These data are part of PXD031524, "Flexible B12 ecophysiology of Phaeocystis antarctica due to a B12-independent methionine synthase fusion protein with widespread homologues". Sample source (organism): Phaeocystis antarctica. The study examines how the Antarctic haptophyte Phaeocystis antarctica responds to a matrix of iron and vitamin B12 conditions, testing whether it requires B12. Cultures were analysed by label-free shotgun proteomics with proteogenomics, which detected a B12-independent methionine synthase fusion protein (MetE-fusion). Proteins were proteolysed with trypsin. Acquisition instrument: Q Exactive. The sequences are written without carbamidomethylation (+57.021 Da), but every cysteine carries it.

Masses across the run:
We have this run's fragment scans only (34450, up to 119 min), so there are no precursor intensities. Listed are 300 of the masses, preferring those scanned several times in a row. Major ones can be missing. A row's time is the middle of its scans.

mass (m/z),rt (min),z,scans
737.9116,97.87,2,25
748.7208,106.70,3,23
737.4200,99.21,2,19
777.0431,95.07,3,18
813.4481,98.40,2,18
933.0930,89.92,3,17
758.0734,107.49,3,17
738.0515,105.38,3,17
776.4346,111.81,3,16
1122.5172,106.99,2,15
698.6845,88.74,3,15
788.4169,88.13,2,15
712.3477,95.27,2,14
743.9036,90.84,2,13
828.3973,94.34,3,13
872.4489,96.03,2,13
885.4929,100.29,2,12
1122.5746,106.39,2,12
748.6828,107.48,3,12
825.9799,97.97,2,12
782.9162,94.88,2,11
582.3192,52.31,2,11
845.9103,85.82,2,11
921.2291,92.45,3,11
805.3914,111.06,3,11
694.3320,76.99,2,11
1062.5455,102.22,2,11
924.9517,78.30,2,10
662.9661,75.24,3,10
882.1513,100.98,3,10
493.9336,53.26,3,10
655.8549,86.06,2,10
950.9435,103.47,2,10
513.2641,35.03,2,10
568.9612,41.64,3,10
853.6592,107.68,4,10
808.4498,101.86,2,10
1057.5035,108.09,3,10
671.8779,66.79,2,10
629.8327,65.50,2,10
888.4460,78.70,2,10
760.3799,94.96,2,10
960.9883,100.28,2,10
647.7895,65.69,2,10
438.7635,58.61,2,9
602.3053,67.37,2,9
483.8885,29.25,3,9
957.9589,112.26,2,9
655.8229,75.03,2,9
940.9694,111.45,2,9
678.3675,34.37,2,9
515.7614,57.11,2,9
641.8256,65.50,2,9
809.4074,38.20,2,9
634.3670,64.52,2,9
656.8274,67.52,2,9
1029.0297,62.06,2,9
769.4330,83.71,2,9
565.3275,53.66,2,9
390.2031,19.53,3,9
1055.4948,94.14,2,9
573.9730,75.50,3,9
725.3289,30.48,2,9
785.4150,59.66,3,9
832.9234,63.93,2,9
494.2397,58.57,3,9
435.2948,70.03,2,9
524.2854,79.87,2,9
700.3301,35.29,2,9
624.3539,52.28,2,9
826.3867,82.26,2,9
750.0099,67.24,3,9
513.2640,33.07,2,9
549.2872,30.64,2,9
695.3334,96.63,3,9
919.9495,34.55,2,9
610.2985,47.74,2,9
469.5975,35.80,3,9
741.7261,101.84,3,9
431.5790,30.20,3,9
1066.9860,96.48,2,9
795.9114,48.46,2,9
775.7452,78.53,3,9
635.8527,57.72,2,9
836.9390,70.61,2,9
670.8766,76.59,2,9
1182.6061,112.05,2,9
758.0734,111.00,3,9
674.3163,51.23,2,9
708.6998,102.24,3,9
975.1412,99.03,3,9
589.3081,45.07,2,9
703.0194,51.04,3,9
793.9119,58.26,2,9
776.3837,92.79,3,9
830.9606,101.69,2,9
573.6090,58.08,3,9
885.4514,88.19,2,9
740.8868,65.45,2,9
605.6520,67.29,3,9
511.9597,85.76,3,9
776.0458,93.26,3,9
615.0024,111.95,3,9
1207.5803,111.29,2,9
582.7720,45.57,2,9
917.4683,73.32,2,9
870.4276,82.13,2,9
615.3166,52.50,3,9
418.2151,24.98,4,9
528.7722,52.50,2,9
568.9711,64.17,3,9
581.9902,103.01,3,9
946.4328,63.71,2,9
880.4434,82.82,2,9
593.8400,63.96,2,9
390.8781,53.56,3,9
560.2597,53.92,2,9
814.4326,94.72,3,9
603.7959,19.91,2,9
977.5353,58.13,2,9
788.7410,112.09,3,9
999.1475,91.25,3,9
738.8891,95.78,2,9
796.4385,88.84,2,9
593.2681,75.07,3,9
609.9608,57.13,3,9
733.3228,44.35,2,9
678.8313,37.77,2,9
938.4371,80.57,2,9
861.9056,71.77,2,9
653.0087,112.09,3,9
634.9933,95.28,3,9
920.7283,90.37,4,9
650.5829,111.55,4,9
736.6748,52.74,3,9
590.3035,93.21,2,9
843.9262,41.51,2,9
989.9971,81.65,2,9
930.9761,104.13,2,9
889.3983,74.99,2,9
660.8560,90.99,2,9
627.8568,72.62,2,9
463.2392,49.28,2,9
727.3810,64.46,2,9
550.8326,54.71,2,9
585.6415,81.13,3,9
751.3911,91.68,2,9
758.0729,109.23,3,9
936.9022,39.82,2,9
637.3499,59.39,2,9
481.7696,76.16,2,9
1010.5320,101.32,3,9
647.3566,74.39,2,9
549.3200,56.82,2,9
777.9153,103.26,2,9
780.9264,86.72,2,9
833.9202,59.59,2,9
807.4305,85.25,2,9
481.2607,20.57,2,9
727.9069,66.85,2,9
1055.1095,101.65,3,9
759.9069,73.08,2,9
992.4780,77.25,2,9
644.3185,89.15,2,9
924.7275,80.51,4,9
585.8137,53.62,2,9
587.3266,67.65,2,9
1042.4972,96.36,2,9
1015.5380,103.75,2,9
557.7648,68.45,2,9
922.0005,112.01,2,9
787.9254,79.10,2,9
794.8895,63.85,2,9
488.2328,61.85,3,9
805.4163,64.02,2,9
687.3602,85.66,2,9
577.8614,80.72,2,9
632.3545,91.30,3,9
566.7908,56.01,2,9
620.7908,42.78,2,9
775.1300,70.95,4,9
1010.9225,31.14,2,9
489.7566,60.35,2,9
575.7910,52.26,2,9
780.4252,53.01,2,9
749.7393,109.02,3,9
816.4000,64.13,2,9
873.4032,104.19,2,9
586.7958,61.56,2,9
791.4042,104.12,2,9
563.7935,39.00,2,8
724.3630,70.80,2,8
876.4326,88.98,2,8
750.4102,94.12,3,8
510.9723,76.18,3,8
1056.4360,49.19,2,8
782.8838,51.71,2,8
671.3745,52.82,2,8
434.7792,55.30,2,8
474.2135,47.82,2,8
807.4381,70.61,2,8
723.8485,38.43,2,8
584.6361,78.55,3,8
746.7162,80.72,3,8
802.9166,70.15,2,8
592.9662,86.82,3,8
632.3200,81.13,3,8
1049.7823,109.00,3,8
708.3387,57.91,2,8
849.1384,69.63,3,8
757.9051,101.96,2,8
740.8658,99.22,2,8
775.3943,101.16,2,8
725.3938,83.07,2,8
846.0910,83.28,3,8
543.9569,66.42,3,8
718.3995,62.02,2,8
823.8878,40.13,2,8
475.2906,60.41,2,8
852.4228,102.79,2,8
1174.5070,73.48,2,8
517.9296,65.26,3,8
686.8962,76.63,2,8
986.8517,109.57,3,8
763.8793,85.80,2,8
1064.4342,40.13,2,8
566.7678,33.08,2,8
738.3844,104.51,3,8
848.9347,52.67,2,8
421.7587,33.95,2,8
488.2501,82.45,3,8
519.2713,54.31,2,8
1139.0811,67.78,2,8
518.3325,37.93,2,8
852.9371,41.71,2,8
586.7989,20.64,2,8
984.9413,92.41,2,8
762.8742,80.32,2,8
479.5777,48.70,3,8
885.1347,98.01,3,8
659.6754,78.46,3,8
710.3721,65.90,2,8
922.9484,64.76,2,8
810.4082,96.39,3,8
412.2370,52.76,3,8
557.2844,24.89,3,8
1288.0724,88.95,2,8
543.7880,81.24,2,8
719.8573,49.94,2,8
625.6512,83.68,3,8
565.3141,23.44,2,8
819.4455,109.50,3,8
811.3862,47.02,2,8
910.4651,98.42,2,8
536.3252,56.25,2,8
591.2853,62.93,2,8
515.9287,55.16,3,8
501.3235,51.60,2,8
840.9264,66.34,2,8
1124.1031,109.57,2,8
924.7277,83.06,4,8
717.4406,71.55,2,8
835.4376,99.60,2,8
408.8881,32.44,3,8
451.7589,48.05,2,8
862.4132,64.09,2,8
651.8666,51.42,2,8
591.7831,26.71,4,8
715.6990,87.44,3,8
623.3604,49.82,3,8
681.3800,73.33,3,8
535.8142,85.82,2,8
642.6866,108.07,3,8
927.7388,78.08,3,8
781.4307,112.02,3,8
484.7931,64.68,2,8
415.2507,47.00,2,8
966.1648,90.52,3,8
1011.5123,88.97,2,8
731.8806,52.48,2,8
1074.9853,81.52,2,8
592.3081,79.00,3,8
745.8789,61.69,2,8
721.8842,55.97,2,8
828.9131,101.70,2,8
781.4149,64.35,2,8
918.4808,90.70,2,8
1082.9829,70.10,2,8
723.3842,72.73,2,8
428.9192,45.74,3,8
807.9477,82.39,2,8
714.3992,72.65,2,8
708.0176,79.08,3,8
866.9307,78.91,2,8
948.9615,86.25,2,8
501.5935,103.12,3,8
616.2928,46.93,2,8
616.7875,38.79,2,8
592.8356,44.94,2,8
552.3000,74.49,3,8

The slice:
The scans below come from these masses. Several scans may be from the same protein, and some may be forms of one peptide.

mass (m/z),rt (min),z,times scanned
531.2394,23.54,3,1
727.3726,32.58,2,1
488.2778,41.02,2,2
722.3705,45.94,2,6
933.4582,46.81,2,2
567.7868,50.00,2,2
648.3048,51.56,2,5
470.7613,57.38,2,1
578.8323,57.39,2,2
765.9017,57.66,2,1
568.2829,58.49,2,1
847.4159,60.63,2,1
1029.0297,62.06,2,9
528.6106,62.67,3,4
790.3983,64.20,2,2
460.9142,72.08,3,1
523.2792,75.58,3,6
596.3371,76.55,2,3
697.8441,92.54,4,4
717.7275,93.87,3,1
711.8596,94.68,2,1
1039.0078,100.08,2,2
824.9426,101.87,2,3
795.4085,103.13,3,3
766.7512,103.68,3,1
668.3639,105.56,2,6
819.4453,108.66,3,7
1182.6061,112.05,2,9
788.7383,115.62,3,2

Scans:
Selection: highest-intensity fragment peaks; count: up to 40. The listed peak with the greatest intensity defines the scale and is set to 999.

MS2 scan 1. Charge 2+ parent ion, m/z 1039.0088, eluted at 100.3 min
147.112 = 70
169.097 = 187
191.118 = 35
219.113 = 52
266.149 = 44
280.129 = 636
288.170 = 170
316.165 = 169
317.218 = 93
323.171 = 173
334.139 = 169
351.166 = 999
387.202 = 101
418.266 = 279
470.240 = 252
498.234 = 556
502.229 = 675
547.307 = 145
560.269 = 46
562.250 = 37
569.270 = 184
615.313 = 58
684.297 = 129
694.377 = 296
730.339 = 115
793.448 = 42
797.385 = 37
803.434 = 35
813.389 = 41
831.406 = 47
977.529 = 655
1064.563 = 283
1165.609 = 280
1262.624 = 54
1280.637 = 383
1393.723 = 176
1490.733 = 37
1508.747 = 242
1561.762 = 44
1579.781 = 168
Peptide: (pyro)-QAPAFADLDTSPSVFETGIK
Confidence in the match: 99%
Competing matches: none
Fragment annotation:
mz,ion
147.112,y1
169.097,internal AP
191.118,internal AF-CO
219.113,internal AF
280.129,b3
316.165,internal PAF
317.218,y3
323.171,a4
334.139,b4-NH3
351.166,b4
387.202,internal APAF
418.266,y4
470.240,a5
498.234,b5
502.229,internal PAFAD
547.307,y5
560.269,internal PSVFE
569.270,b6
615.313,internal PAFADL
684.297,b7
694.377,y6
793.448,y7
797.385,b8
977.529,y9
1064.563,y10
1165.609,y11
1262.624,y12-H2O
1280.637,y12
1393.723,y13
1490.733,y14-H2O
1508.747,y14
1561.762,y15-H2O
1579.781,y15

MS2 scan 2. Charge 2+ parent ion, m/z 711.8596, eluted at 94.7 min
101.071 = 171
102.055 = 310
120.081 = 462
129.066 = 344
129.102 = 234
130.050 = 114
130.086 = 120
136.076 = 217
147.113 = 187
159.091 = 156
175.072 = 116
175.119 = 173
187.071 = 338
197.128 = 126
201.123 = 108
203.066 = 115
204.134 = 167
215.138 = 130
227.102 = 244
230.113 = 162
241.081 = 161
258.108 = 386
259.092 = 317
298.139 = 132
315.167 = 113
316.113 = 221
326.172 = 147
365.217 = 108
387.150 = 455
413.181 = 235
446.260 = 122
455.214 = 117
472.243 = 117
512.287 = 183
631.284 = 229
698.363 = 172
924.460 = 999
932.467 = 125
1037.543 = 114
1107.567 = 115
Peptide: DSIDGFTQLLEGK
Confidence in the match: 90%
Competing matches: none
Fragment annotation:
mz,ion
101.071,imm. Q
102.055,imm. E
120.081,imm. F
129.102,y1-H2O
130.086,y1-NH3
147.113,y1
175.072,a2
203.066,b2
204.134,y2
298.139,b3-H2O
315.167,y3-H2O
446.260,y4
1107.567,y10

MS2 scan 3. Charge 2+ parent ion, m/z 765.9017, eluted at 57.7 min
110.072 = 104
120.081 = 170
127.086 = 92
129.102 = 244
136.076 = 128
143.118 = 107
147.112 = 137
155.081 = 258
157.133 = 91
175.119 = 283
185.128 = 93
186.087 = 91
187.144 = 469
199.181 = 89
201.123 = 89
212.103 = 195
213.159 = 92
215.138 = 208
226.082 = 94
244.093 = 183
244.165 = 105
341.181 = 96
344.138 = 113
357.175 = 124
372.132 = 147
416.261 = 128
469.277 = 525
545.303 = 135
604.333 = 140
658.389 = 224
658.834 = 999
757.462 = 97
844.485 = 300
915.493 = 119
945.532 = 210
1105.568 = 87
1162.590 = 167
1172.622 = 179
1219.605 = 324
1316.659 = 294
Peptide: TLPGGCTSVLELQR
Confidence in the match: 99%
Competing matches: none
Fragment annotation:
mz,ion
127.086,internal PG-CO
155.081,internal PG
175.119,y1
187.144,a2
212.103,internal PGG
213.159,internal VL
215.138,b2
372.132,internal PGGC
416.261,y3
545.303,y4
658.389,y5
658.834,y12^2
757.462,y6
844.485,y7
945.532,y8
1105.568,y9
1162.590,y10
1219.605,y11
1316.659,y12

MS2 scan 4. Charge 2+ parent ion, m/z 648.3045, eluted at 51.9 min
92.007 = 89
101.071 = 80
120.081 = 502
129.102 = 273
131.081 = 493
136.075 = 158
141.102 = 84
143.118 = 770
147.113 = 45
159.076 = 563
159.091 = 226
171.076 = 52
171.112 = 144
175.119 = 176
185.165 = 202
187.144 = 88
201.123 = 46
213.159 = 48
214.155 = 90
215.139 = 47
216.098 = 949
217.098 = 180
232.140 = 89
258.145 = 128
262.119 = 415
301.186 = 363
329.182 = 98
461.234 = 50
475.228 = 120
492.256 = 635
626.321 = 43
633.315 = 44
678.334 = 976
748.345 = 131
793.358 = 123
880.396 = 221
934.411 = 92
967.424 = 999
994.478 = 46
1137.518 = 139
Peptide: SAGISSDWPYGR
Confidence in the match: 99%
Competing matches: none
Fragment annotation:
mz,ion
131.081,a2
136.075,imm. Y
143.118,internal GI-CO
159.076,b2
159.091,imm. W
171.112,internal GI
175.119,y1
201.123,internal IS
216.098,b3
232.140,y2
258.145,internal GIS
301.186,a4
329.182,b4
475.228,y4-NH3
492.256,y4
678.334,y5
793.358,y6
880.396,y7
967.424,y8

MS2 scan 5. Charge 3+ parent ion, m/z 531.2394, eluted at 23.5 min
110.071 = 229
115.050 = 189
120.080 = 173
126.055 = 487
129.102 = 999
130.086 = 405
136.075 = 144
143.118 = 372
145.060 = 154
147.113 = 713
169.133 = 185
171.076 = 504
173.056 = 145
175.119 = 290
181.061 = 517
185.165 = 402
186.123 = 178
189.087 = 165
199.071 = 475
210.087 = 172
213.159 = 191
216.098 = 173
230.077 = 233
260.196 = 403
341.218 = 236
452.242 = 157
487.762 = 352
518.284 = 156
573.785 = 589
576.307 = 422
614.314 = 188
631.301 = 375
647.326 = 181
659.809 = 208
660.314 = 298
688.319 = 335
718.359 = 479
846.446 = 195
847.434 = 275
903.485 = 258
Peptide: ESGGDGDGAKAEEEIK
Confidence in the match: 99%
Competing matches: none
Fragment annotation:
mz,ion
129.102,y1-H2O
130.086,y1-NH3
147.113,y1
189.087,a2
199.071,b2-H2O
230.077,internal GGD
260.196,y2
487.762,y9^2
518.284,y4
573.785,y11^2
631.301,y12^2
647.326,y5
659.809,y13^2
660.314,y13^2 isotope
688.319,y14^2
718.359,y6
846.446,y7

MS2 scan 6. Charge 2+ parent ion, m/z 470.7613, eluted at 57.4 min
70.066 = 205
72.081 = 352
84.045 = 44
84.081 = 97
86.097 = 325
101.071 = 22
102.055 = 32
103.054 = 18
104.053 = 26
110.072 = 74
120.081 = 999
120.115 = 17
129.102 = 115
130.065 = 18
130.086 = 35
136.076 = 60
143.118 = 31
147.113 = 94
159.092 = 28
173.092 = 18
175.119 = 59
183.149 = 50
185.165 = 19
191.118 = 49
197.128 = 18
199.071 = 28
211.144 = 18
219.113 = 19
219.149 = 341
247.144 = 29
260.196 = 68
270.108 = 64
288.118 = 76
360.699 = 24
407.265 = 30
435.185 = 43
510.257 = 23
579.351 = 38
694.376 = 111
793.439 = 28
Peptide: FVDTAFLK
Confidence in the match: 90%
Competing matches: none
Fragment annotation:
mz,ion
72.081,imm. V
84.081,imm. K-NH3
86.097,imm. L/I
120.081,imm. F
129.102,y1-H2O
130.086,y1-NH3
147.113,y1
173.092,internal TA
191.118,internal AF-CO
219.113,internal AF
219.149,a2
247.144,b2
260.196,y2
270.108,internal DTA-H2O
288.118,internal DTA
407.265,y3
435.185,internal DTAF
579.351,y5
694.376,y6
793.439,y7

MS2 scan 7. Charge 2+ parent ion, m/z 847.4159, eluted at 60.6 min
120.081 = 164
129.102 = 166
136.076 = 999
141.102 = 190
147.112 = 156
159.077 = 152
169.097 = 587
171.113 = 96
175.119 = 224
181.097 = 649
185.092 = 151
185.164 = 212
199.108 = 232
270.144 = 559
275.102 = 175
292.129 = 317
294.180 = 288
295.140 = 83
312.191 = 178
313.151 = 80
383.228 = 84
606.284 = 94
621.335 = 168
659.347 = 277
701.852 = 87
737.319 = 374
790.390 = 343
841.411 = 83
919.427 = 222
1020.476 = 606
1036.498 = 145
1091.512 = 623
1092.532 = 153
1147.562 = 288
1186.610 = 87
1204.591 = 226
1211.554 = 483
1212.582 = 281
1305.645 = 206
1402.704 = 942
Peptide: YQPTLATEMGGLQER
Confidence in the match: 99%
Competing matches: none
Fragment annotation:
mz,ion
136.076,imm. Y
171.113,internal GL
175.119,y1
181.097,internal PT-H2O
199.108,internal PT
275.102,b2-NH3
292.129,b2
294.180,internal PTL-H2O
312.191,internal PTL
383.228,internal PTLA
659.347,y6
701.852,y13^2
790.390,y7
919.427,y8
1020.476,y9
1091.512,y10
1204.591,y11
1305.645,y12
1402.704,y13

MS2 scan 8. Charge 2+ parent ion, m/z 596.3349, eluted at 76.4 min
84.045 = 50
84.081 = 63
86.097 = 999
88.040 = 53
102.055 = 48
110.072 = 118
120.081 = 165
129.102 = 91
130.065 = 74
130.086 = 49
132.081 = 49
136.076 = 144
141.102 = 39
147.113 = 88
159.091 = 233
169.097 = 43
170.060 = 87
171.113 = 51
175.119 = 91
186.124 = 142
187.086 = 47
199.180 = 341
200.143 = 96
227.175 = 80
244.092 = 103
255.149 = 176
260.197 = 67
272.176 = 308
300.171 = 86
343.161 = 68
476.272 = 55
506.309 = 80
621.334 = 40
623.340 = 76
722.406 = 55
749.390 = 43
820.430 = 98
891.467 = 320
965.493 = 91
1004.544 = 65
Peptide: LINEVFSELK
Confidence in the match: 95%
Competing matches: none
Fragment annotation:
mz,ion
84.045,imm. E-H2O
84.081,imm. K-NH3
86.097,imm. L/I
102.055,imm. E
120.081,imm. F
129.102,y1-H2O
130.086,y1-NH3
147.113,y1
199.180,a2
227.175,b2
244.092,internal NE
260.197,y2
343.161,internal NEV
476.272,y4
623.340,y5
722.406,y6
965.493,y8

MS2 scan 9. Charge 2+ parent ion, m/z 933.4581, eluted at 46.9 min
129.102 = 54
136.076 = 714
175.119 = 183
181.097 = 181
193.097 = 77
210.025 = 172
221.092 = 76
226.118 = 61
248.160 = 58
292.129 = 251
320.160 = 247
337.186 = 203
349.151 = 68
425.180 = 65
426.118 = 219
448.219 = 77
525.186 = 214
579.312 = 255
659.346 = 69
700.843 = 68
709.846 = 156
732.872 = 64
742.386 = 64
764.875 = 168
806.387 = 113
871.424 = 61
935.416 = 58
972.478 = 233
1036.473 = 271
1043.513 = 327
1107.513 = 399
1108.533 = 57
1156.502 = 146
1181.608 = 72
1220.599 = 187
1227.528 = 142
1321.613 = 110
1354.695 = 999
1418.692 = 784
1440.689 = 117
Peptide: VGYQPTLATEM(ox)GGLQER
Confidence in the match: 99%
Competing matches: none
Fragment annotation:
mz,ion
129.102,a2
136.076,imm. Y
175.119,y1
193.097,internal GY-CO
221.092,internal GY
226.118,internal QP
292.129,internal YQ
320.160,b3
349.151,internal GYQ
448.219,b4
659.346,y6
700.843,y13-H2O^2
709.846,y13^2
742.386,b7-NH3
764.875,y14-H2O^2
806.387,y7
871.424,y8-CH4SO
935.416,y8
972.478,y9-CH4SO
1036.473,y9
1043.513,b10-NH3
1107.513,y10
1220.599,y11
1321.613,b13
1354.695,y13-CH4SO
1418.692,y13

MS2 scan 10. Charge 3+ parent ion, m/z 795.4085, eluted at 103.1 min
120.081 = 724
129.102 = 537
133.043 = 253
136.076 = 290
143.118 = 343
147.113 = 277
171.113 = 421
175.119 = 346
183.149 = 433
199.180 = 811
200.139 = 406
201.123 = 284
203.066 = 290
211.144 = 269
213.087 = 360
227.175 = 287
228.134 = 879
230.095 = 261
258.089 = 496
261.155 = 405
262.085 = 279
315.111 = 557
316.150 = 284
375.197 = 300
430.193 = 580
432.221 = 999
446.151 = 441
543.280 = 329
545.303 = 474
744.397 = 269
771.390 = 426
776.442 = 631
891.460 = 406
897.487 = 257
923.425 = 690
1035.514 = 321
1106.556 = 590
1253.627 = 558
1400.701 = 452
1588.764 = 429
Peptide: IIGSGDEVPITCEVQQLLGNNK
Confidence in the match: 90%
Competing matches: none
Fragment annotation:
mz,ion
129.102,y1-H2O
133.043,imm. C(cam)
147.113,y1
199.180,a2
227.175,b2
261.155,y2
375.197,y3
432.221,y4
543.280,b6
545.303,y5
771.390,b8
897.487,y8-NH3

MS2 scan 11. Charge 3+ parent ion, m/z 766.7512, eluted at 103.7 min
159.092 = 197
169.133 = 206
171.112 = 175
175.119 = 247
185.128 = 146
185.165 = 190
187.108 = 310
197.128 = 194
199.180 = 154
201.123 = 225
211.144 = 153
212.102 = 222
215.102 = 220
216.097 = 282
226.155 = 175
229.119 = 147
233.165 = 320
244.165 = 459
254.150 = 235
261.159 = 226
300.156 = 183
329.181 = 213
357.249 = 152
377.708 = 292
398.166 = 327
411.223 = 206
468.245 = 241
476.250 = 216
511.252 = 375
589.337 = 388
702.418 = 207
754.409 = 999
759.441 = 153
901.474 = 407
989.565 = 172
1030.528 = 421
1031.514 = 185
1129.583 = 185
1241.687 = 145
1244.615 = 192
Peptide: FISQIIGPVVDVEFPNGELPK
Confidence in the match: 99%
Competing matches: none
Fragment annotation:
mz,ion
169.133,internal PV-CO
171.112,internal IG
187.108,internal VD-CO
197.128,internal PV
201.123,internal IS
211.144,internal LP
212.102,internal PN
215.102,internal VD
216.097,internal SQ
226.155,y2-H2O
229.119,internal VE
233.165,a2
244.165,y2
254.150,internal GPV
261.159,b2
300.156,internal GEL
329.181,y6^2
357.249,y3
377.708,y7^2
398.166,internal PNGE
411.223,internal PVVD
476.250,b4
511.252,internal PNGEL
589.337,b5
702.418,b6
754.409,y7
759.441,b7
901.474,y8
1030.528,y9
1129.583,y10
1244.615,y11

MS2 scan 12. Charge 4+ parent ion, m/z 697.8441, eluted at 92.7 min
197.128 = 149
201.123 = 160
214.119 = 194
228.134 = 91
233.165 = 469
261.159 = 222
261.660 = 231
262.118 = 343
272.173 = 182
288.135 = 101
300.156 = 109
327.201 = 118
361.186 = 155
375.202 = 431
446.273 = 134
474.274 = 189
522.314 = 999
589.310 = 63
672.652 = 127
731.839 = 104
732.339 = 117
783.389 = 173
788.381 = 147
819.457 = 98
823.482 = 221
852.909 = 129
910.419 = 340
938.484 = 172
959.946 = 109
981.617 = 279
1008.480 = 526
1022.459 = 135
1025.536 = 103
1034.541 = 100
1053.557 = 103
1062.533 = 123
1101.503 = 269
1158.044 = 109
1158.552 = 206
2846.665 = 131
Peptide: no reliable match

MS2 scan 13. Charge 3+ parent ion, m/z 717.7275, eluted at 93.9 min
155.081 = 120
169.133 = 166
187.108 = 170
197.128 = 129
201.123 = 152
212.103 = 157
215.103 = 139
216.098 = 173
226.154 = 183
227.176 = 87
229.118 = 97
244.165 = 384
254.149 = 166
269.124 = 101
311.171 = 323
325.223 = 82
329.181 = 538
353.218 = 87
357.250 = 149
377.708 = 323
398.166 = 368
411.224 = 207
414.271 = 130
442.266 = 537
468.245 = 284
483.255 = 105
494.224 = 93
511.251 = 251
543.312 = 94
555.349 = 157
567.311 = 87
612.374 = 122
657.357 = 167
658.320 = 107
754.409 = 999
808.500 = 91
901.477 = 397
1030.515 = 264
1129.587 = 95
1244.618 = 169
Relative to scan 11, this peptide measures about 147.07 Da lighter. Recurring here: that scan's y2, y3, y7, y7^2, y8, y9, y10 and y11. Moved by the same mass: scan 11's b4 to 329.181 (b3 here), b5 to 442.266 (b4 here), b6 to 555.349 (b5 here), b7 to 612.374 (b6 here).
Peptide: ISQIIGPVVDVEFPNGELPK
Confidence in the match: 99%
Competing matches: none
Fragment annotation:
mz,ion
155.081,internal GP
169.133,internal PV-CO
187.108,internal VD-CO
197.128,internal PV
201.123,b2
212.103,internal PN
215.103,internal VD
216.098,internal SQ
226.154,y2-H2O
227.176,internal II
229.118,internal VE
244.165,y2
254.149,internal GPV
269.124,internal PNG
311.171,b3-H2O
329.181,b3
353.218,internal GPVV
357.250,y3
377.708,y7^2
398.166,internal PNGE
411.224,internal PVVD
414.271,a4
442.266,b4
511.251,internal PNGEL
543.312,y5
555.349,b5
612.374,b6
657.357,y6
754.409,y7
808.500,b8
901.477,y8
1030.515,y9
1129.587,y10
1244.618,y11

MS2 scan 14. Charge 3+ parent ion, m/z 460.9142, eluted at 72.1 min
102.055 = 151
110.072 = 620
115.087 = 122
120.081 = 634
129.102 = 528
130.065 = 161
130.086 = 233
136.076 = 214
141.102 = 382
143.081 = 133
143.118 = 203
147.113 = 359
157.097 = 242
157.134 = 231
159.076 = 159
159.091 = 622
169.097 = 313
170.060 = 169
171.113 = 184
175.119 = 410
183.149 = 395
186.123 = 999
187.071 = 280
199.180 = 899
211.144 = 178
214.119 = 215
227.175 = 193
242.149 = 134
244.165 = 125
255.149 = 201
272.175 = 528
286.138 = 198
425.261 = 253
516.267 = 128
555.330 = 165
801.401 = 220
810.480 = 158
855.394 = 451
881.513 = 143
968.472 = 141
Peptide: IIWIGEEDHLR
Confidence in the match: 99%
Competing matches: none
Fragment annotation:
mz,ion
102.055,imm. E
110.072,imm. H
159.091,imm. W
175.119,y1
199.180,a2
227.175,b2
425.261,y3
855.394,y7
968.472,y8

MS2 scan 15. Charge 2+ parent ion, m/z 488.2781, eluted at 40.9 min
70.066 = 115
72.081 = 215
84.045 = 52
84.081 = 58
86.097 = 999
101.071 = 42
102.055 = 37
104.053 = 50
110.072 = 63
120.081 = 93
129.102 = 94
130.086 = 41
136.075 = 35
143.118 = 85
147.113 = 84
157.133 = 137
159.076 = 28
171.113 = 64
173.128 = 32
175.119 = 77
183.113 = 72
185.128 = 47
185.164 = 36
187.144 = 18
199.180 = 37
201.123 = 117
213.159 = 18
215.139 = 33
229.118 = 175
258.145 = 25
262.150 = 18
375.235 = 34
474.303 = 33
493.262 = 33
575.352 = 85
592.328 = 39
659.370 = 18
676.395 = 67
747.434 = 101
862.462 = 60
Peptide: LDATTVLSR
Confidence in the match: 99%
Competing matches: none
Fragment annotation:
mz,ion
72.081,imm. V
86.097,imm. L/I
175.119,y1
185.164,internal VL-CO
201.123,a2
213.159,internal VL
229.118,b2
262.150,y2
375.235,y3
474.303,y4
575.352,y5
659.370,y6-NH3
676.395,y6
747.434,y7
862.462,y8

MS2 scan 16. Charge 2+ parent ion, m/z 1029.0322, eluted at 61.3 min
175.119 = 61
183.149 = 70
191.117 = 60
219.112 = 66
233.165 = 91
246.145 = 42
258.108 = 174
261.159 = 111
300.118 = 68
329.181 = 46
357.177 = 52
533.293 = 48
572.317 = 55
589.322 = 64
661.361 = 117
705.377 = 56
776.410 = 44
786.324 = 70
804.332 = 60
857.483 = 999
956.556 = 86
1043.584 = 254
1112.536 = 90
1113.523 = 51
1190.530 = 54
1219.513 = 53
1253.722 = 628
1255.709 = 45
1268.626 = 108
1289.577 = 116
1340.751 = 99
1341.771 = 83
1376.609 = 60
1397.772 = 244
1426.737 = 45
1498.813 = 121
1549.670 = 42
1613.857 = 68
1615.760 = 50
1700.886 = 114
Peptide: GAEVSDTGSPISVPVGTGTLGR
Confidence in the match: 99%
Competing matches: none
Fragment annotation:
mz,ion
175.119,y1
258.108,b3
329.181,a4
357.177,b4
661.361,y7
786.324,b9-H2O
804.332,b9
857.483,y9
956.556,y10
1043.584,y11
1253.722,y13
1340.751,y14
1397.772,y15
1498.813,y16
1613.857,y17
1700.886,y18

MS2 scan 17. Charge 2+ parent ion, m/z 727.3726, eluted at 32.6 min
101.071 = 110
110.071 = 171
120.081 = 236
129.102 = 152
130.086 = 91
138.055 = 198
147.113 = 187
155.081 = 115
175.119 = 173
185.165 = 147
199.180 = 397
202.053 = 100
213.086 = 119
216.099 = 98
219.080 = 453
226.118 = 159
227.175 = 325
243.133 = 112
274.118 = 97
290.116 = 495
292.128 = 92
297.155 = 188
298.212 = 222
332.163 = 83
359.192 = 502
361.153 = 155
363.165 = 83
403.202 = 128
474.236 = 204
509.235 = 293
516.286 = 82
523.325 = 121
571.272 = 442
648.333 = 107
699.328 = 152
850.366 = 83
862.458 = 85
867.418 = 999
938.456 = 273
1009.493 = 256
Peptide: LLAM(ox)AAPAGAPDPDK
Confidence in the match: 99%
Competing matches: none
Fragment annotation:
mz,ion
129.102,y1-H2O
130.086,y1-NH3
147.113,y1
199.180,a2
213.086,internal PD
219.080,internal AM(ox)
226.118,internal PAG
227.175,b2
290.116,internal AM(ox)A
297.155,internal APAG
298.212,b3
332.163,internal LAM(ox)
359.192,y3
361.153,internal AM(ox)AA
403.202,internal LAM(ox)A
509.235,internal PAGAPD
516.286,b5
523.325,b6-CH4SO
571.272,y5
699.328,y7
867.418,y9
938.456,y10
1009.493,y11

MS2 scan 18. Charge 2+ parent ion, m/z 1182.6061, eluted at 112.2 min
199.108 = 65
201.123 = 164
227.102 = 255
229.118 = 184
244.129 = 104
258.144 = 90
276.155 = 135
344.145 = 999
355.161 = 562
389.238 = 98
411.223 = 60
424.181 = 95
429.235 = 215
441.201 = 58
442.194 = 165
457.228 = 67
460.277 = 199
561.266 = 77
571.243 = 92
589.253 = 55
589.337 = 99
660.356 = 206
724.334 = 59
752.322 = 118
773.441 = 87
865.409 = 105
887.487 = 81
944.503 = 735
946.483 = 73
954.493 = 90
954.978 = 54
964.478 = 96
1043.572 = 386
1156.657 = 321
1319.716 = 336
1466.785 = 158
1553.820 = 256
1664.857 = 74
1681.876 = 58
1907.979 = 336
Peptide: LDDIPEQSFYLVGNLAEAIEK
Confidence in the match: 99%
Competing matches: none
Fragment annotation:
mz,ion
199.108,internal PE-CO
201.123,a2
227.102,internal PE
229.118,b2
258.144,y2-H2O
276.155,y2
344.145,b3
355.161,internal PEQ
389.238,y3
429.235,a4
441.201,internal DDIP
442.194,internal PEQS
457.228,b4
460.277,y4
660.356,y6
752.322,internal PEQSFY
773.441,y7
887.487,y8
944.503,y9
954.493,y17^2
1043.572,y10
1156.657,y11
1319.716,y12
1466.785,y13
1553.820,y14
1664.857,y15-NH3
1681.876,y15
1907.979,y17

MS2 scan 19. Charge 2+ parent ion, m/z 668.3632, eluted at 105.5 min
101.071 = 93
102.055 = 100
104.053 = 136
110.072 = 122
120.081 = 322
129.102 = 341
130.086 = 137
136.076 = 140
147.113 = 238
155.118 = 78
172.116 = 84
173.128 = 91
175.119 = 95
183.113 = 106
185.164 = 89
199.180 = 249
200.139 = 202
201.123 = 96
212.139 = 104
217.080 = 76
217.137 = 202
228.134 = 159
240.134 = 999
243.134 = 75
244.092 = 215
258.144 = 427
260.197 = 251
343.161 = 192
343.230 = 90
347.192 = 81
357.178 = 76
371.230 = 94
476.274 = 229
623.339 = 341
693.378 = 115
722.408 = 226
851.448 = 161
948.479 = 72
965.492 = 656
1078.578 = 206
Against scan 8, the neutral mass is about 144.06 Da heavier. Recurring here: scan 8's y1, y2, y4, y5, y6 and y8. Moved by the same mass: scan 8's b2 to 371.230 (b4 here).
Peptide: GSLINEVFSELK
Confidence in the match: 99%
Competing matches: none
Fragment annotation:
mz,ion
102.055,imm. E
120.081,imm. F
129.102,y1-H2O
130.086,y1-NH3
147.113,y1
173.128,internal SL-CO
183.113,internal SL-H2O
200.139,internal IN-CO
201.123,internal SL
217.080,internal SE
228.134,internal IN
240.134,b3-H2O
243.134,internal EL
244.092,internal NE
258.144,b3
260.197,y2
343.161,internal NEV
357.178,internal INE
371.230,b4
476.274,y4
623.339,y5
722.408,y6
851.448,y7
965.492,y8
1078.578,y9

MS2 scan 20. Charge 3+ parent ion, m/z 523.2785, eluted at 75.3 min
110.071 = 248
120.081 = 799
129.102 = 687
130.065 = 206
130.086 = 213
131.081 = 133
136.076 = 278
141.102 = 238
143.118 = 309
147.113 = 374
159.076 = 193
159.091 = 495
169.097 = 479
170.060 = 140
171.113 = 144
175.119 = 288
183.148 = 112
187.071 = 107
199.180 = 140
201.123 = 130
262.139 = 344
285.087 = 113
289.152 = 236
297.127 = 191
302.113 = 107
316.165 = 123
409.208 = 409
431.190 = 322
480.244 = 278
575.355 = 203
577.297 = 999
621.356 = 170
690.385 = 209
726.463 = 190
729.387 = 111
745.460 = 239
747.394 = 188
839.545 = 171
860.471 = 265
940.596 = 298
Peptide: IKFEQTMLPAFDK
Confidence in the match: 99%
Competing matches: none
Fragment annotation:
mz,ion
120.081,imm. F
129.102,y1-H2O
130.086,y1-NH3
147.113,y1
262.139,y2
289.152,y5^2
316.165,internal PAF
409.208,y3
431.190,internal PAFD
480.244,y4
577.297,y5
690.385,y6
729.387,b6-H2O

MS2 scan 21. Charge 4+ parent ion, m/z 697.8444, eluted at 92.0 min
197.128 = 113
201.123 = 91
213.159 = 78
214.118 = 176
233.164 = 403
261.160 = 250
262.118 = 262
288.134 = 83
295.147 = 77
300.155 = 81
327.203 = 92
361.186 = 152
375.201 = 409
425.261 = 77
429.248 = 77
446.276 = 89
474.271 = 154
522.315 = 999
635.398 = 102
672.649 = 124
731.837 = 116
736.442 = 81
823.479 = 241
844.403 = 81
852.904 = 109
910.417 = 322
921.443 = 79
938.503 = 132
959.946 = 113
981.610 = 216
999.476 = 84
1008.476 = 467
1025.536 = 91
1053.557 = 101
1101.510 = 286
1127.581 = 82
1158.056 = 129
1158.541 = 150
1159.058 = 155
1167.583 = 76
Peptide: IFNVLGEPVDELGPCTSDSTLPIHR plus a sodium ion in place of a proton (+21.982 Da), site not determined
Confidence in the match: 90%
Competing matches: none
Fragment annotation:
mz,ion
197.128,internal PV
213.159,internal VL
214.118,internal NV
233.164,a2
261.160,b2
262.118,internal FN
295.147,y2-NH3
300.155,internal LGE
327.203,internal NVL
361.186,internal FNV
375.201,b3
425.261,y3
446.276,a4
474.271,b4
522.315,y4
635.398,y5
672.649,y18^3
736.442,y6
823.479,y7
852.904,y15^2
910.417,y16^2
938.503,y8
959.946,y17^2
999.476,y18-H2O^2
1008.476,y18^2
1025.536,y9
1101.510,y20^2
1158.056,y21^2

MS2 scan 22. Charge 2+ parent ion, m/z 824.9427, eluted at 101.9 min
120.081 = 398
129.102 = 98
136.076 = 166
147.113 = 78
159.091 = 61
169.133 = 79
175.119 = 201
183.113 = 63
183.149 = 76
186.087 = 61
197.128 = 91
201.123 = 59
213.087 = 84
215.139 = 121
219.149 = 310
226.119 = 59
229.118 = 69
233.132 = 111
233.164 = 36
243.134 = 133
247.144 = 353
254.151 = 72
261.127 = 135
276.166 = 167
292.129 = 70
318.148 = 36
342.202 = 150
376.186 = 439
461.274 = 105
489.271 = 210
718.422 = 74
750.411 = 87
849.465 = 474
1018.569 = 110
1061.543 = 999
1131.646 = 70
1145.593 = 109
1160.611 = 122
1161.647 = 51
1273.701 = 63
Peptide: FVELVPDMPLAYVR
Confidence in the match: 99%
Competing matches: none
Fragment annotation:
mz,ion
120.081,imm. F
136.076,imm. Y
169.133,internal VP-CO
175.119,y1
197.128,internal VP
201.123,internal VE-CO
213.087,internal PD
215.139,internal EL-CO
219.149,a2
229.118,internal VE
243.134,internal EL
247.144,b2
342.202,internal VEL
376.186,b3
461.274,a4
489.271,b4
718.422,y6
849.465,y7
1061.543,y9
1160.611,y10
1273.701,y11

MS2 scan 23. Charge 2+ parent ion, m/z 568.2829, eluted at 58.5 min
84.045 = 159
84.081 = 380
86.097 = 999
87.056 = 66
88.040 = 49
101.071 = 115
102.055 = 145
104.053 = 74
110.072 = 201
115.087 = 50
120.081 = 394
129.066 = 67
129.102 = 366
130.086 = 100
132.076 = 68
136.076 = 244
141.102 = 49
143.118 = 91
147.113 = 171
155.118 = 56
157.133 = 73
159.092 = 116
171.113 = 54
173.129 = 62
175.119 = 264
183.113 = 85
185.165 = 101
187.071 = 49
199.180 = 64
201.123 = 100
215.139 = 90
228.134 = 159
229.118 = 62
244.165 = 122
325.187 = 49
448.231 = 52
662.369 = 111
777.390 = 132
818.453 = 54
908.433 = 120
Peptide: GAVMDTLMAAR
Confidence in the match: 99%
Competing matches: none
Fragment annotation:
mz,ion
86.097,imm. L/I
88.040,imm. D
101.071,a2
104.053,imm. M
129.066,b2
175.119,y1
228.134,b3
448.231,y4
662.369,y6
777.390,y7
908.433,y8

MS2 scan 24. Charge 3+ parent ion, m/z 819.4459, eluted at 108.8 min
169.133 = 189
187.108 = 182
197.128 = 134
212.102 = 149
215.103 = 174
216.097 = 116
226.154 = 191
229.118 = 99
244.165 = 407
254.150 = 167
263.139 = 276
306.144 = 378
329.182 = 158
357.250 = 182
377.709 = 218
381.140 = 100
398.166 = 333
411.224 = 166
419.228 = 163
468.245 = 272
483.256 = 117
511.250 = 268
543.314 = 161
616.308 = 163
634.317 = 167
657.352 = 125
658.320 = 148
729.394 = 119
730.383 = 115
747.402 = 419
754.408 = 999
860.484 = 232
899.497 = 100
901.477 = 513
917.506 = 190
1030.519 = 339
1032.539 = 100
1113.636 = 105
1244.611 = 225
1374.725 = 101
Against scan 11, this peptide measures about 158.08 Da heavier. Shared peaks include scan 11's y2, y3, y6^2, y7, y7^2, y8, y9 and y11. Moved by the same mass: that scan's b6 to 860.484 (b8 here), b7 to 917.506 (b9 here).
Peptide: TGFISQIIGPVVDVEFPNGELPK
Confidence in the match: 90%
Competing matches: none
Fragment annotation:
mz,ion
169.133,internal PV-CO
187.108,internal VD-CO
197.128,internal PV
212.102,internal PN
215.103,internal VD
216.097,internal SQ
226.154,y2-H2O
229.118,internal VE
244.165,y2
254.150,internal GPV
306.144,b3
329.182,y6^2
357.250,y3
377.709,y7^2
398.166,internal PNGE
411.224,internal PVVD
419.228,b4
511.250,internal PNGEL
543.314,y5
616.308,b6-H2O
634.317,b6
657.352,y6
729.394,b7-H2O
730.383,b7-NH3
747.402,b7
754.408,y7
860.484,b8
899.497,b9-H2O
901.477,y8
917.506,b9
1030.519,y9
1113.636,b11
1244.611,y11

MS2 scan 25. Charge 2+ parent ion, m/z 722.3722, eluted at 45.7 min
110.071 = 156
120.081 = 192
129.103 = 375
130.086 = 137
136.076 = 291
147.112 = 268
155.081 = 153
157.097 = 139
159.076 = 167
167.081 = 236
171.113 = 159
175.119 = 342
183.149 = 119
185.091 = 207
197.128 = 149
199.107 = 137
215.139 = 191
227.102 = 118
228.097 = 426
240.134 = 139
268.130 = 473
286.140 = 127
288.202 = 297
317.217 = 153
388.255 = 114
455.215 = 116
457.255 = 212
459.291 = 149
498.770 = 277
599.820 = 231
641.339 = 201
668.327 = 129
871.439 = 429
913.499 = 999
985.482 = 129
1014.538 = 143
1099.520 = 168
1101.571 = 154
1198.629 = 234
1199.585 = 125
Peptide: GSTPSTPEEVAAAVK
Confidence in the match: 99%
Competing matches: none
Fragment annotation:
mz,ion
129.103,y1-H2O
130.086,y1-NH3
147.112,y1
157.097,internal PS-CO
167.081,internal PS-H2O
171.113,internal VA
185.091,internal PS
199.107,internal TP
227.102,internal PE
228.097,b3-H2O
268.130,internal STP-H2O
286.140,internal STP
317.217,y3
388.255,y4
455.215,internal PEEV
457.255,y9^2
459.291,y5
498.770,y10-H2O^2
599.820,y12^2
641.339,y13-H2O^2
913.499,y9
1014.538,y10
1101.571,y11
1198.629,y12

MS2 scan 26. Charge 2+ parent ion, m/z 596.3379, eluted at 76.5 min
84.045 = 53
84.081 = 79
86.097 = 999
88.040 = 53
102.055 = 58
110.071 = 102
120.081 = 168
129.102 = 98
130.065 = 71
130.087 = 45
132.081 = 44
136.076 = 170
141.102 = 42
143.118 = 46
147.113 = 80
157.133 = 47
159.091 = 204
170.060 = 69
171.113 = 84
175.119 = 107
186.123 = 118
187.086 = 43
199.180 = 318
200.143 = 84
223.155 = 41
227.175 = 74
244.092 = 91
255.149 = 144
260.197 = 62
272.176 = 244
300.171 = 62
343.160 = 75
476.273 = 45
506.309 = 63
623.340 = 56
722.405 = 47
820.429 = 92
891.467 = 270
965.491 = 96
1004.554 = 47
Same precursor as scan 8 and at about the same time. The peaks in common include scan 8's b2, y1, y2, y4, y5, y6 and y8.
Peptide: LINEVFSELK
Confidence in the match: 90%
Competing matches: none
Fragment annotation:
mz,ion
84.045,imm. E-H2O
84.081,imm. K-NH3
86.097,imm. L/I
102.055,imm. E
120.081,imm. F
129.102,y1-H2O
130.087,y1-NH3
147.113,y1
199.180,a2
227.175,b2
244.092,internal NE
260.197,y2
343.160,internal NEV
476.273,y4
623.340,y5
722.405,y6
965.491,y8

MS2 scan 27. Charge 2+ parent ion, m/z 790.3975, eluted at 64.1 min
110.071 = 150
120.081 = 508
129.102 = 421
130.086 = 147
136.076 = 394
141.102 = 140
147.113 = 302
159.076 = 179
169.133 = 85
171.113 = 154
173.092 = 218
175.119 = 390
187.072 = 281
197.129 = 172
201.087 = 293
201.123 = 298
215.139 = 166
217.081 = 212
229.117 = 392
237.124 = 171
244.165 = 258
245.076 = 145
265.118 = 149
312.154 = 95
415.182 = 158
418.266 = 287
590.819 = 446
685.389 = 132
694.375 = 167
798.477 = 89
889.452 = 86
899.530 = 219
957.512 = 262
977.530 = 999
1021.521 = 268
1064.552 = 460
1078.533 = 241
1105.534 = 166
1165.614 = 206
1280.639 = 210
Compared with scan 1, this peptide measures about 497.22 Da lighter. Shared peaks include scan 1's y1, y4, y6, y9, y10, y11 and y12. Moved by the same mass: that scan's b7 to 187.072 (b2 here).
Peptide: ADLDTSPSVFETGIK
Confidence in the match: 99%
Competing matches: none
Fragment annotation:
mz,ion
120.081,imm. F
129.102,y1-H2O
130.086,y1-NH3
147.113,y1
159.076,a2
187.072,b2
415.182,b4
418.266,y4
694.375,y6
977.530,y9
1064.552,y10
1165.614,y11
1280.639,y12

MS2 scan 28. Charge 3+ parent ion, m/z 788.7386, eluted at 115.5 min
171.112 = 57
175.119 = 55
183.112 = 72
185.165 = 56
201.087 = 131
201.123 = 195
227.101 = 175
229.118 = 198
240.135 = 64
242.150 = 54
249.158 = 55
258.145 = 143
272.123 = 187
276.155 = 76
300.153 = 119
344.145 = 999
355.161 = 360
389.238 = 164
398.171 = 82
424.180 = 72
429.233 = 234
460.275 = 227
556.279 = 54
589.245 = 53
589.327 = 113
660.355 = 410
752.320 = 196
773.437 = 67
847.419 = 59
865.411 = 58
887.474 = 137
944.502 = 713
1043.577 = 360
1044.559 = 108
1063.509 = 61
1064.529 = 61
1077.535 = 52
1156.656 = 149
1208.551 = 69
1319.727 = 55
The same neutral mass as scan 18, at another charge, but 3 min later. Recurring here: scan 18's y4, y6, y7, y8, y9, y10, y11 and y12.
Peptide: LDDIPEQSFYLVGNLAEAIEK
Confidence in the match: 99%
Competing matches: none
Fragment annotation:
mz,ion
201.087,internal AE
201.123,a2
227.101,internal PE
229.118,b2
258.145,y2-H2O
272.123,internal AEA
276.155,y2
344.145,b3
355.161,internal PEQ
389.238,y3
398.171,internal SFY
460.275,y4
660.355,y6
752.320,internal PEQSFY
773.437,y7
887.474,y8
944.502,y9
1043.577,y10
1156.656,y11
1208.551,b10
1319.727,y12

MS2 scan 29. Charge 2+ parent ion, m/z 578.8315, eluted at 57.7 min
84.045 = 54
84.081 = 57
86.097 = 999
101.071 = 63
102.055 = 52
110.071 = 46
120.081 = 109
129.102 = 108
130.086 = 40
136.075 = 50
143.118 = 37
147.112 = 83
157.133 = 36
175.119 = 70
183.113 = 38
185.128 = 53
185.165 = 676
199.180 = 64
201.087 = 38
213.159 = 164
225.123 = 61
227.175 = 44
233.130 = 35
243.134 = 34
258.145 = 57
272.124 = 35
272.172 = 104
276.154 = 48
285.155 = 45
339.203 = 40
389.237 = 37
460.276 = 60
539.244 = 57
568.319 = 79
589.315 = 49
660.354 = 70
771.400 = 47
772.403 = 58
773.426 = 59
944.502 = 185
Against scan 28, this peptide measures about 1207.55 Da lighter. The peaks in common include that scan's y2, y3, y4, y6 and y9.
Peptide: LVGNLAEAIEK
Confidence in the match: 99%
Competing matches: none
Fragment annotation:
mz,ion
84.045,imm. E-H2O
84.081,imm. K-NH3
86.097,imm. L/I
102.055,imm. E
129.102,y1-H2O
130.086,y1-NH3
147.112,y1
157.133,internal LA-CO
185.128,internal LA
185.165,a2
201.087,internal AE
213.159,b2
225.123,internal IE-H2O
243.134,internal IE
258.145,y2-H2O
272.124,internal AEA
276.154,y2
285.155,internal GNL
389.237,y3
460.276,y4
589.315,y5
660.354,y6
944.502,y9

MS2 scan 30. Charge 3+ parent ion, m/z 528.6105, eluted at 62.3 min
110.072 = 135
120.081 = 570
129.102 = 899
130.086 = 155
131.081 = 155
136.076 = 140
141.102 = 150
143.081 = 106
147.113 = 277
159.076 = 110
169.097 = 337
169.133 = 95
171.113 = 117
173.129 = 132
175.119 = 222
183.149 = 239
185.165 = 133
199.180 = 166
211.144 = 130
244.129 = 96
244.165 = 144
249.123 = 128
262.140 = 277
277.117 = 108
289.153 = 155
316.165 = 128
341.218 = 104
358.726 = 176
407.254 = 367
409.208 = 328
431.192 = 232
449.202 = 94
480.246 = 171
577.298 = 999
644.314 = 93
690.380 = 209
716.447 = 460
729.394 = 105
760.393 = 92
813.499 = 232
Compared with scan 20, the neutral mass is about 16.00 Da heavier. Recurring here: that scan's y1, y2, y3, y4, y5, y5^2 and y6.
Peptide: IKFEQTM(ox)LPAFDK
Confidence in the match: 99%
Competing matches: none
Fragment annotation:
mz,ion
120.081,imm. F
129.102,y1-H2O
130.086,y1-NH3
147.113,y1
244.129,y2-H2O
262.140,y2
289.153,y5^2
316.165,internal PAF
409.208,y3
431.192,internal PAFD
480.246,y4
577.298,y5
690.380,y6
729.394,b6-H2O

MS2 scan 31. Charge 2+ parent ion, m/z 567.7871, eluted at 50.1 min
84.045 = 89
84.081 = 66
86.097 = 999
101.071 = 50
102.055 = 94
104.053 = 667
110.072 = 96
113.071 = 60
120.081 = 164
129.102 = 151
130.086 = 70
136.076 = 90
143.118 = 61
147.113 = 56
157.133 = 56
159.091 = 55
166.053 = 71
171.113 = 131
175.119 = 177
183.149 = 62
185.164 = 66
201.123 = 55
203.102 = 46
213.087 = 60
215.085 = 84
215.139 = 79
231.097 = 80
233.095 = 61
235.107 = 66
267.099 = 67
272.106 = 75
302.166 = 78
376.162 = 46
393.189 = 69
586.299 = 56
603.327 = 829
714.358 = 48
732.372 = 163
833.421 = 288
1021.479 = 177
Peptide: LGMTEPISMR
Confidence in the match: 99%
Competing matches: none
Fragment annotation:
mz,ion
84.045,imm. E-H2O
86.097,imm. L/I
102.055,imm. E
104.053,imm. M
143.118,a2
171.113,b2
175.119,y1
201.123,internal IS
203.102,internal TE-CO
213.087,internal TE-H2O
215.085,internal MT-H2O
231.097,internal TE
233.095,internal MT
302.166,y5^2
376.162,y3-NH3
393.189,y3
586.299,y5-NH3
603.327,y5
714.358,y6-H2O
732.372,y6
833.421,y7
1021.479,y9

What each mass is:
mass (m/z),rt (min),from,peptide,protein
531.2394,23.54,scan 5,ESGGDGDGAKAEEEIK,HTH La-type RNA-binding domain-containing protein (A0A7S0F0H5)
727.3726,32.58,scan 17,LLAM(ox)AAPAGAPDPDK,Uncharacterized protein (A0A7S0E3T2)
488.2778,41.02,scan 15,LDATTVLSR,atpB
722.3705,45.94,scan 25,GSTPSTPEEVAAAVK,HTH La-type RNA-binding domain-containing protein (A0A7S0F0H5)
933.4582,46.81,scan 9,VGYQPTLATEM(ox)GGLQER,atpB
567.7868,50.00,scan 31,LGMTEPISMR,Uncharacterized protein (A0A7S0E3T2)
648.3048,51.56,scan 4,SAGISSDWPYGR,Uncharacterized protein (A0A7S0E3T2)
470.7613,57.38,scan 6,FVDTAFLK,Uncharacterized protein (A0A7S0HMK3)
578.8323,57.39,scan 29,LVGNLAEAIEK,atpB
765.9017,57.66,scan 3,TLPGGCTSVLELQR,Uncharacterized protein (A0A7S0I3B8)
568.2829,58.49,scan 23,GAVMDTLMAAR,Uncharacterized protein (A0A7S0I3B8)
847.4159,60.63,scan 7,YQPTLATEMGGLQER,atpB
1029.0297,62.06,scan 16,GAEVSDTGSPISVPVGTGTLGR,atpB
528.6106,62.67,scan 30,IKFEQTM(ox)LPAFDK,Uncharacterized protein (A0A7S0E3T2)
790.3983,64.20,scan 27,ADLDTSPSVFETGIK,atpB
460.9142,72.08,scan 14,IIWIGEEDHLR,Uncharacterized protein (A0A7S0E3T2)
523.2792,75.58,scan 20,IKFEQTMLPAFDK,Uncharacterized protein (A0A7S0E3T2)
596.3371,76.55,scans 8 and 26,LINEVFSELK,Uncharacterized protein (A0A7S0E3T2)
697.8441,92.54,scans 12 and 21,"IFNVLGEPVDELGPCTSDSTLPIHR and a sodium ion in place of a proton (+21.982 Da), position not fixed by the fragments",atpB
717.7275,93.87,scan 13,ISQIIGPVVDVEFPNGELPK,atpB
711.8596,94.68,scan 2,DSIDGFTQLLEGK,atpB
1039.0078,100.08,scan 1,(pyro)-QAPAFADLDTSPSVFETGIK,atpB
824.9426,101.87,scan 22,FVELVPDMPLAYVR,HTH La-type RNA-binding domain-containing protein (A0A7S0F0H5)
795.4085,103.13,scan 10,IIGSGDEVPITCEVQQLLGNNK,atpB
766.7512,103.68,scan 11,FISQIIGPVVDVEFPNGELPK,atpB
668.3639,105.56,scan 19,GSLINEVFSELK,Uncharacterized protein (A0A7S0E3T2)
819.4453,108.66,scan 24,TGFISQIIGPVVDVEFPNGELPK,atpB
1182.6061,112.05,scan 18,LDDIPEQSFYLVGNLAEAIEK,atpB
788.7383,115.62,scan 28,LDDIPEQSFYLVGNLAEAIEK,atpB

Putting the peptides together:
- Scans 1, 2, 7, 9, 10, 11, 13, 15, 16, 18, 21, 24, 27, 28 and 29: 14 peptides of ATP synthase subunit beta (atpB, G9FI98). These scans cover residues 8-30, 36-57, 72-138, 280-296, 330-338 and 437-470 of its 475 residues.
- Scans 3 and 23: 2 peptides of Uncharacterized protein (PANT1444_LOCUS20065, A0A7S0I3B8). These scans cover residues 154-167 and 248-258 of its 356 residues.
- Scans 4, 8, 14, 17, 19, 20, 26, 30 and 31: 7 peptides of Uncharacterized protein (PANT1444_LOCUS3472, A0A7S0E3T2). These scans cover residues 55-69, 176-185, 207-219, 273-284, 295-305 and 312-323 of its 331 residues.
- Scans 5, 22 and 25: 3 peptides of HTH La-type RNA-binding domain-containing protein (PANT1444_LOCUS14113, A0A7S0F0H5). These scans cover residues 60-74, 275-290 and 324-337 of its 390 residues.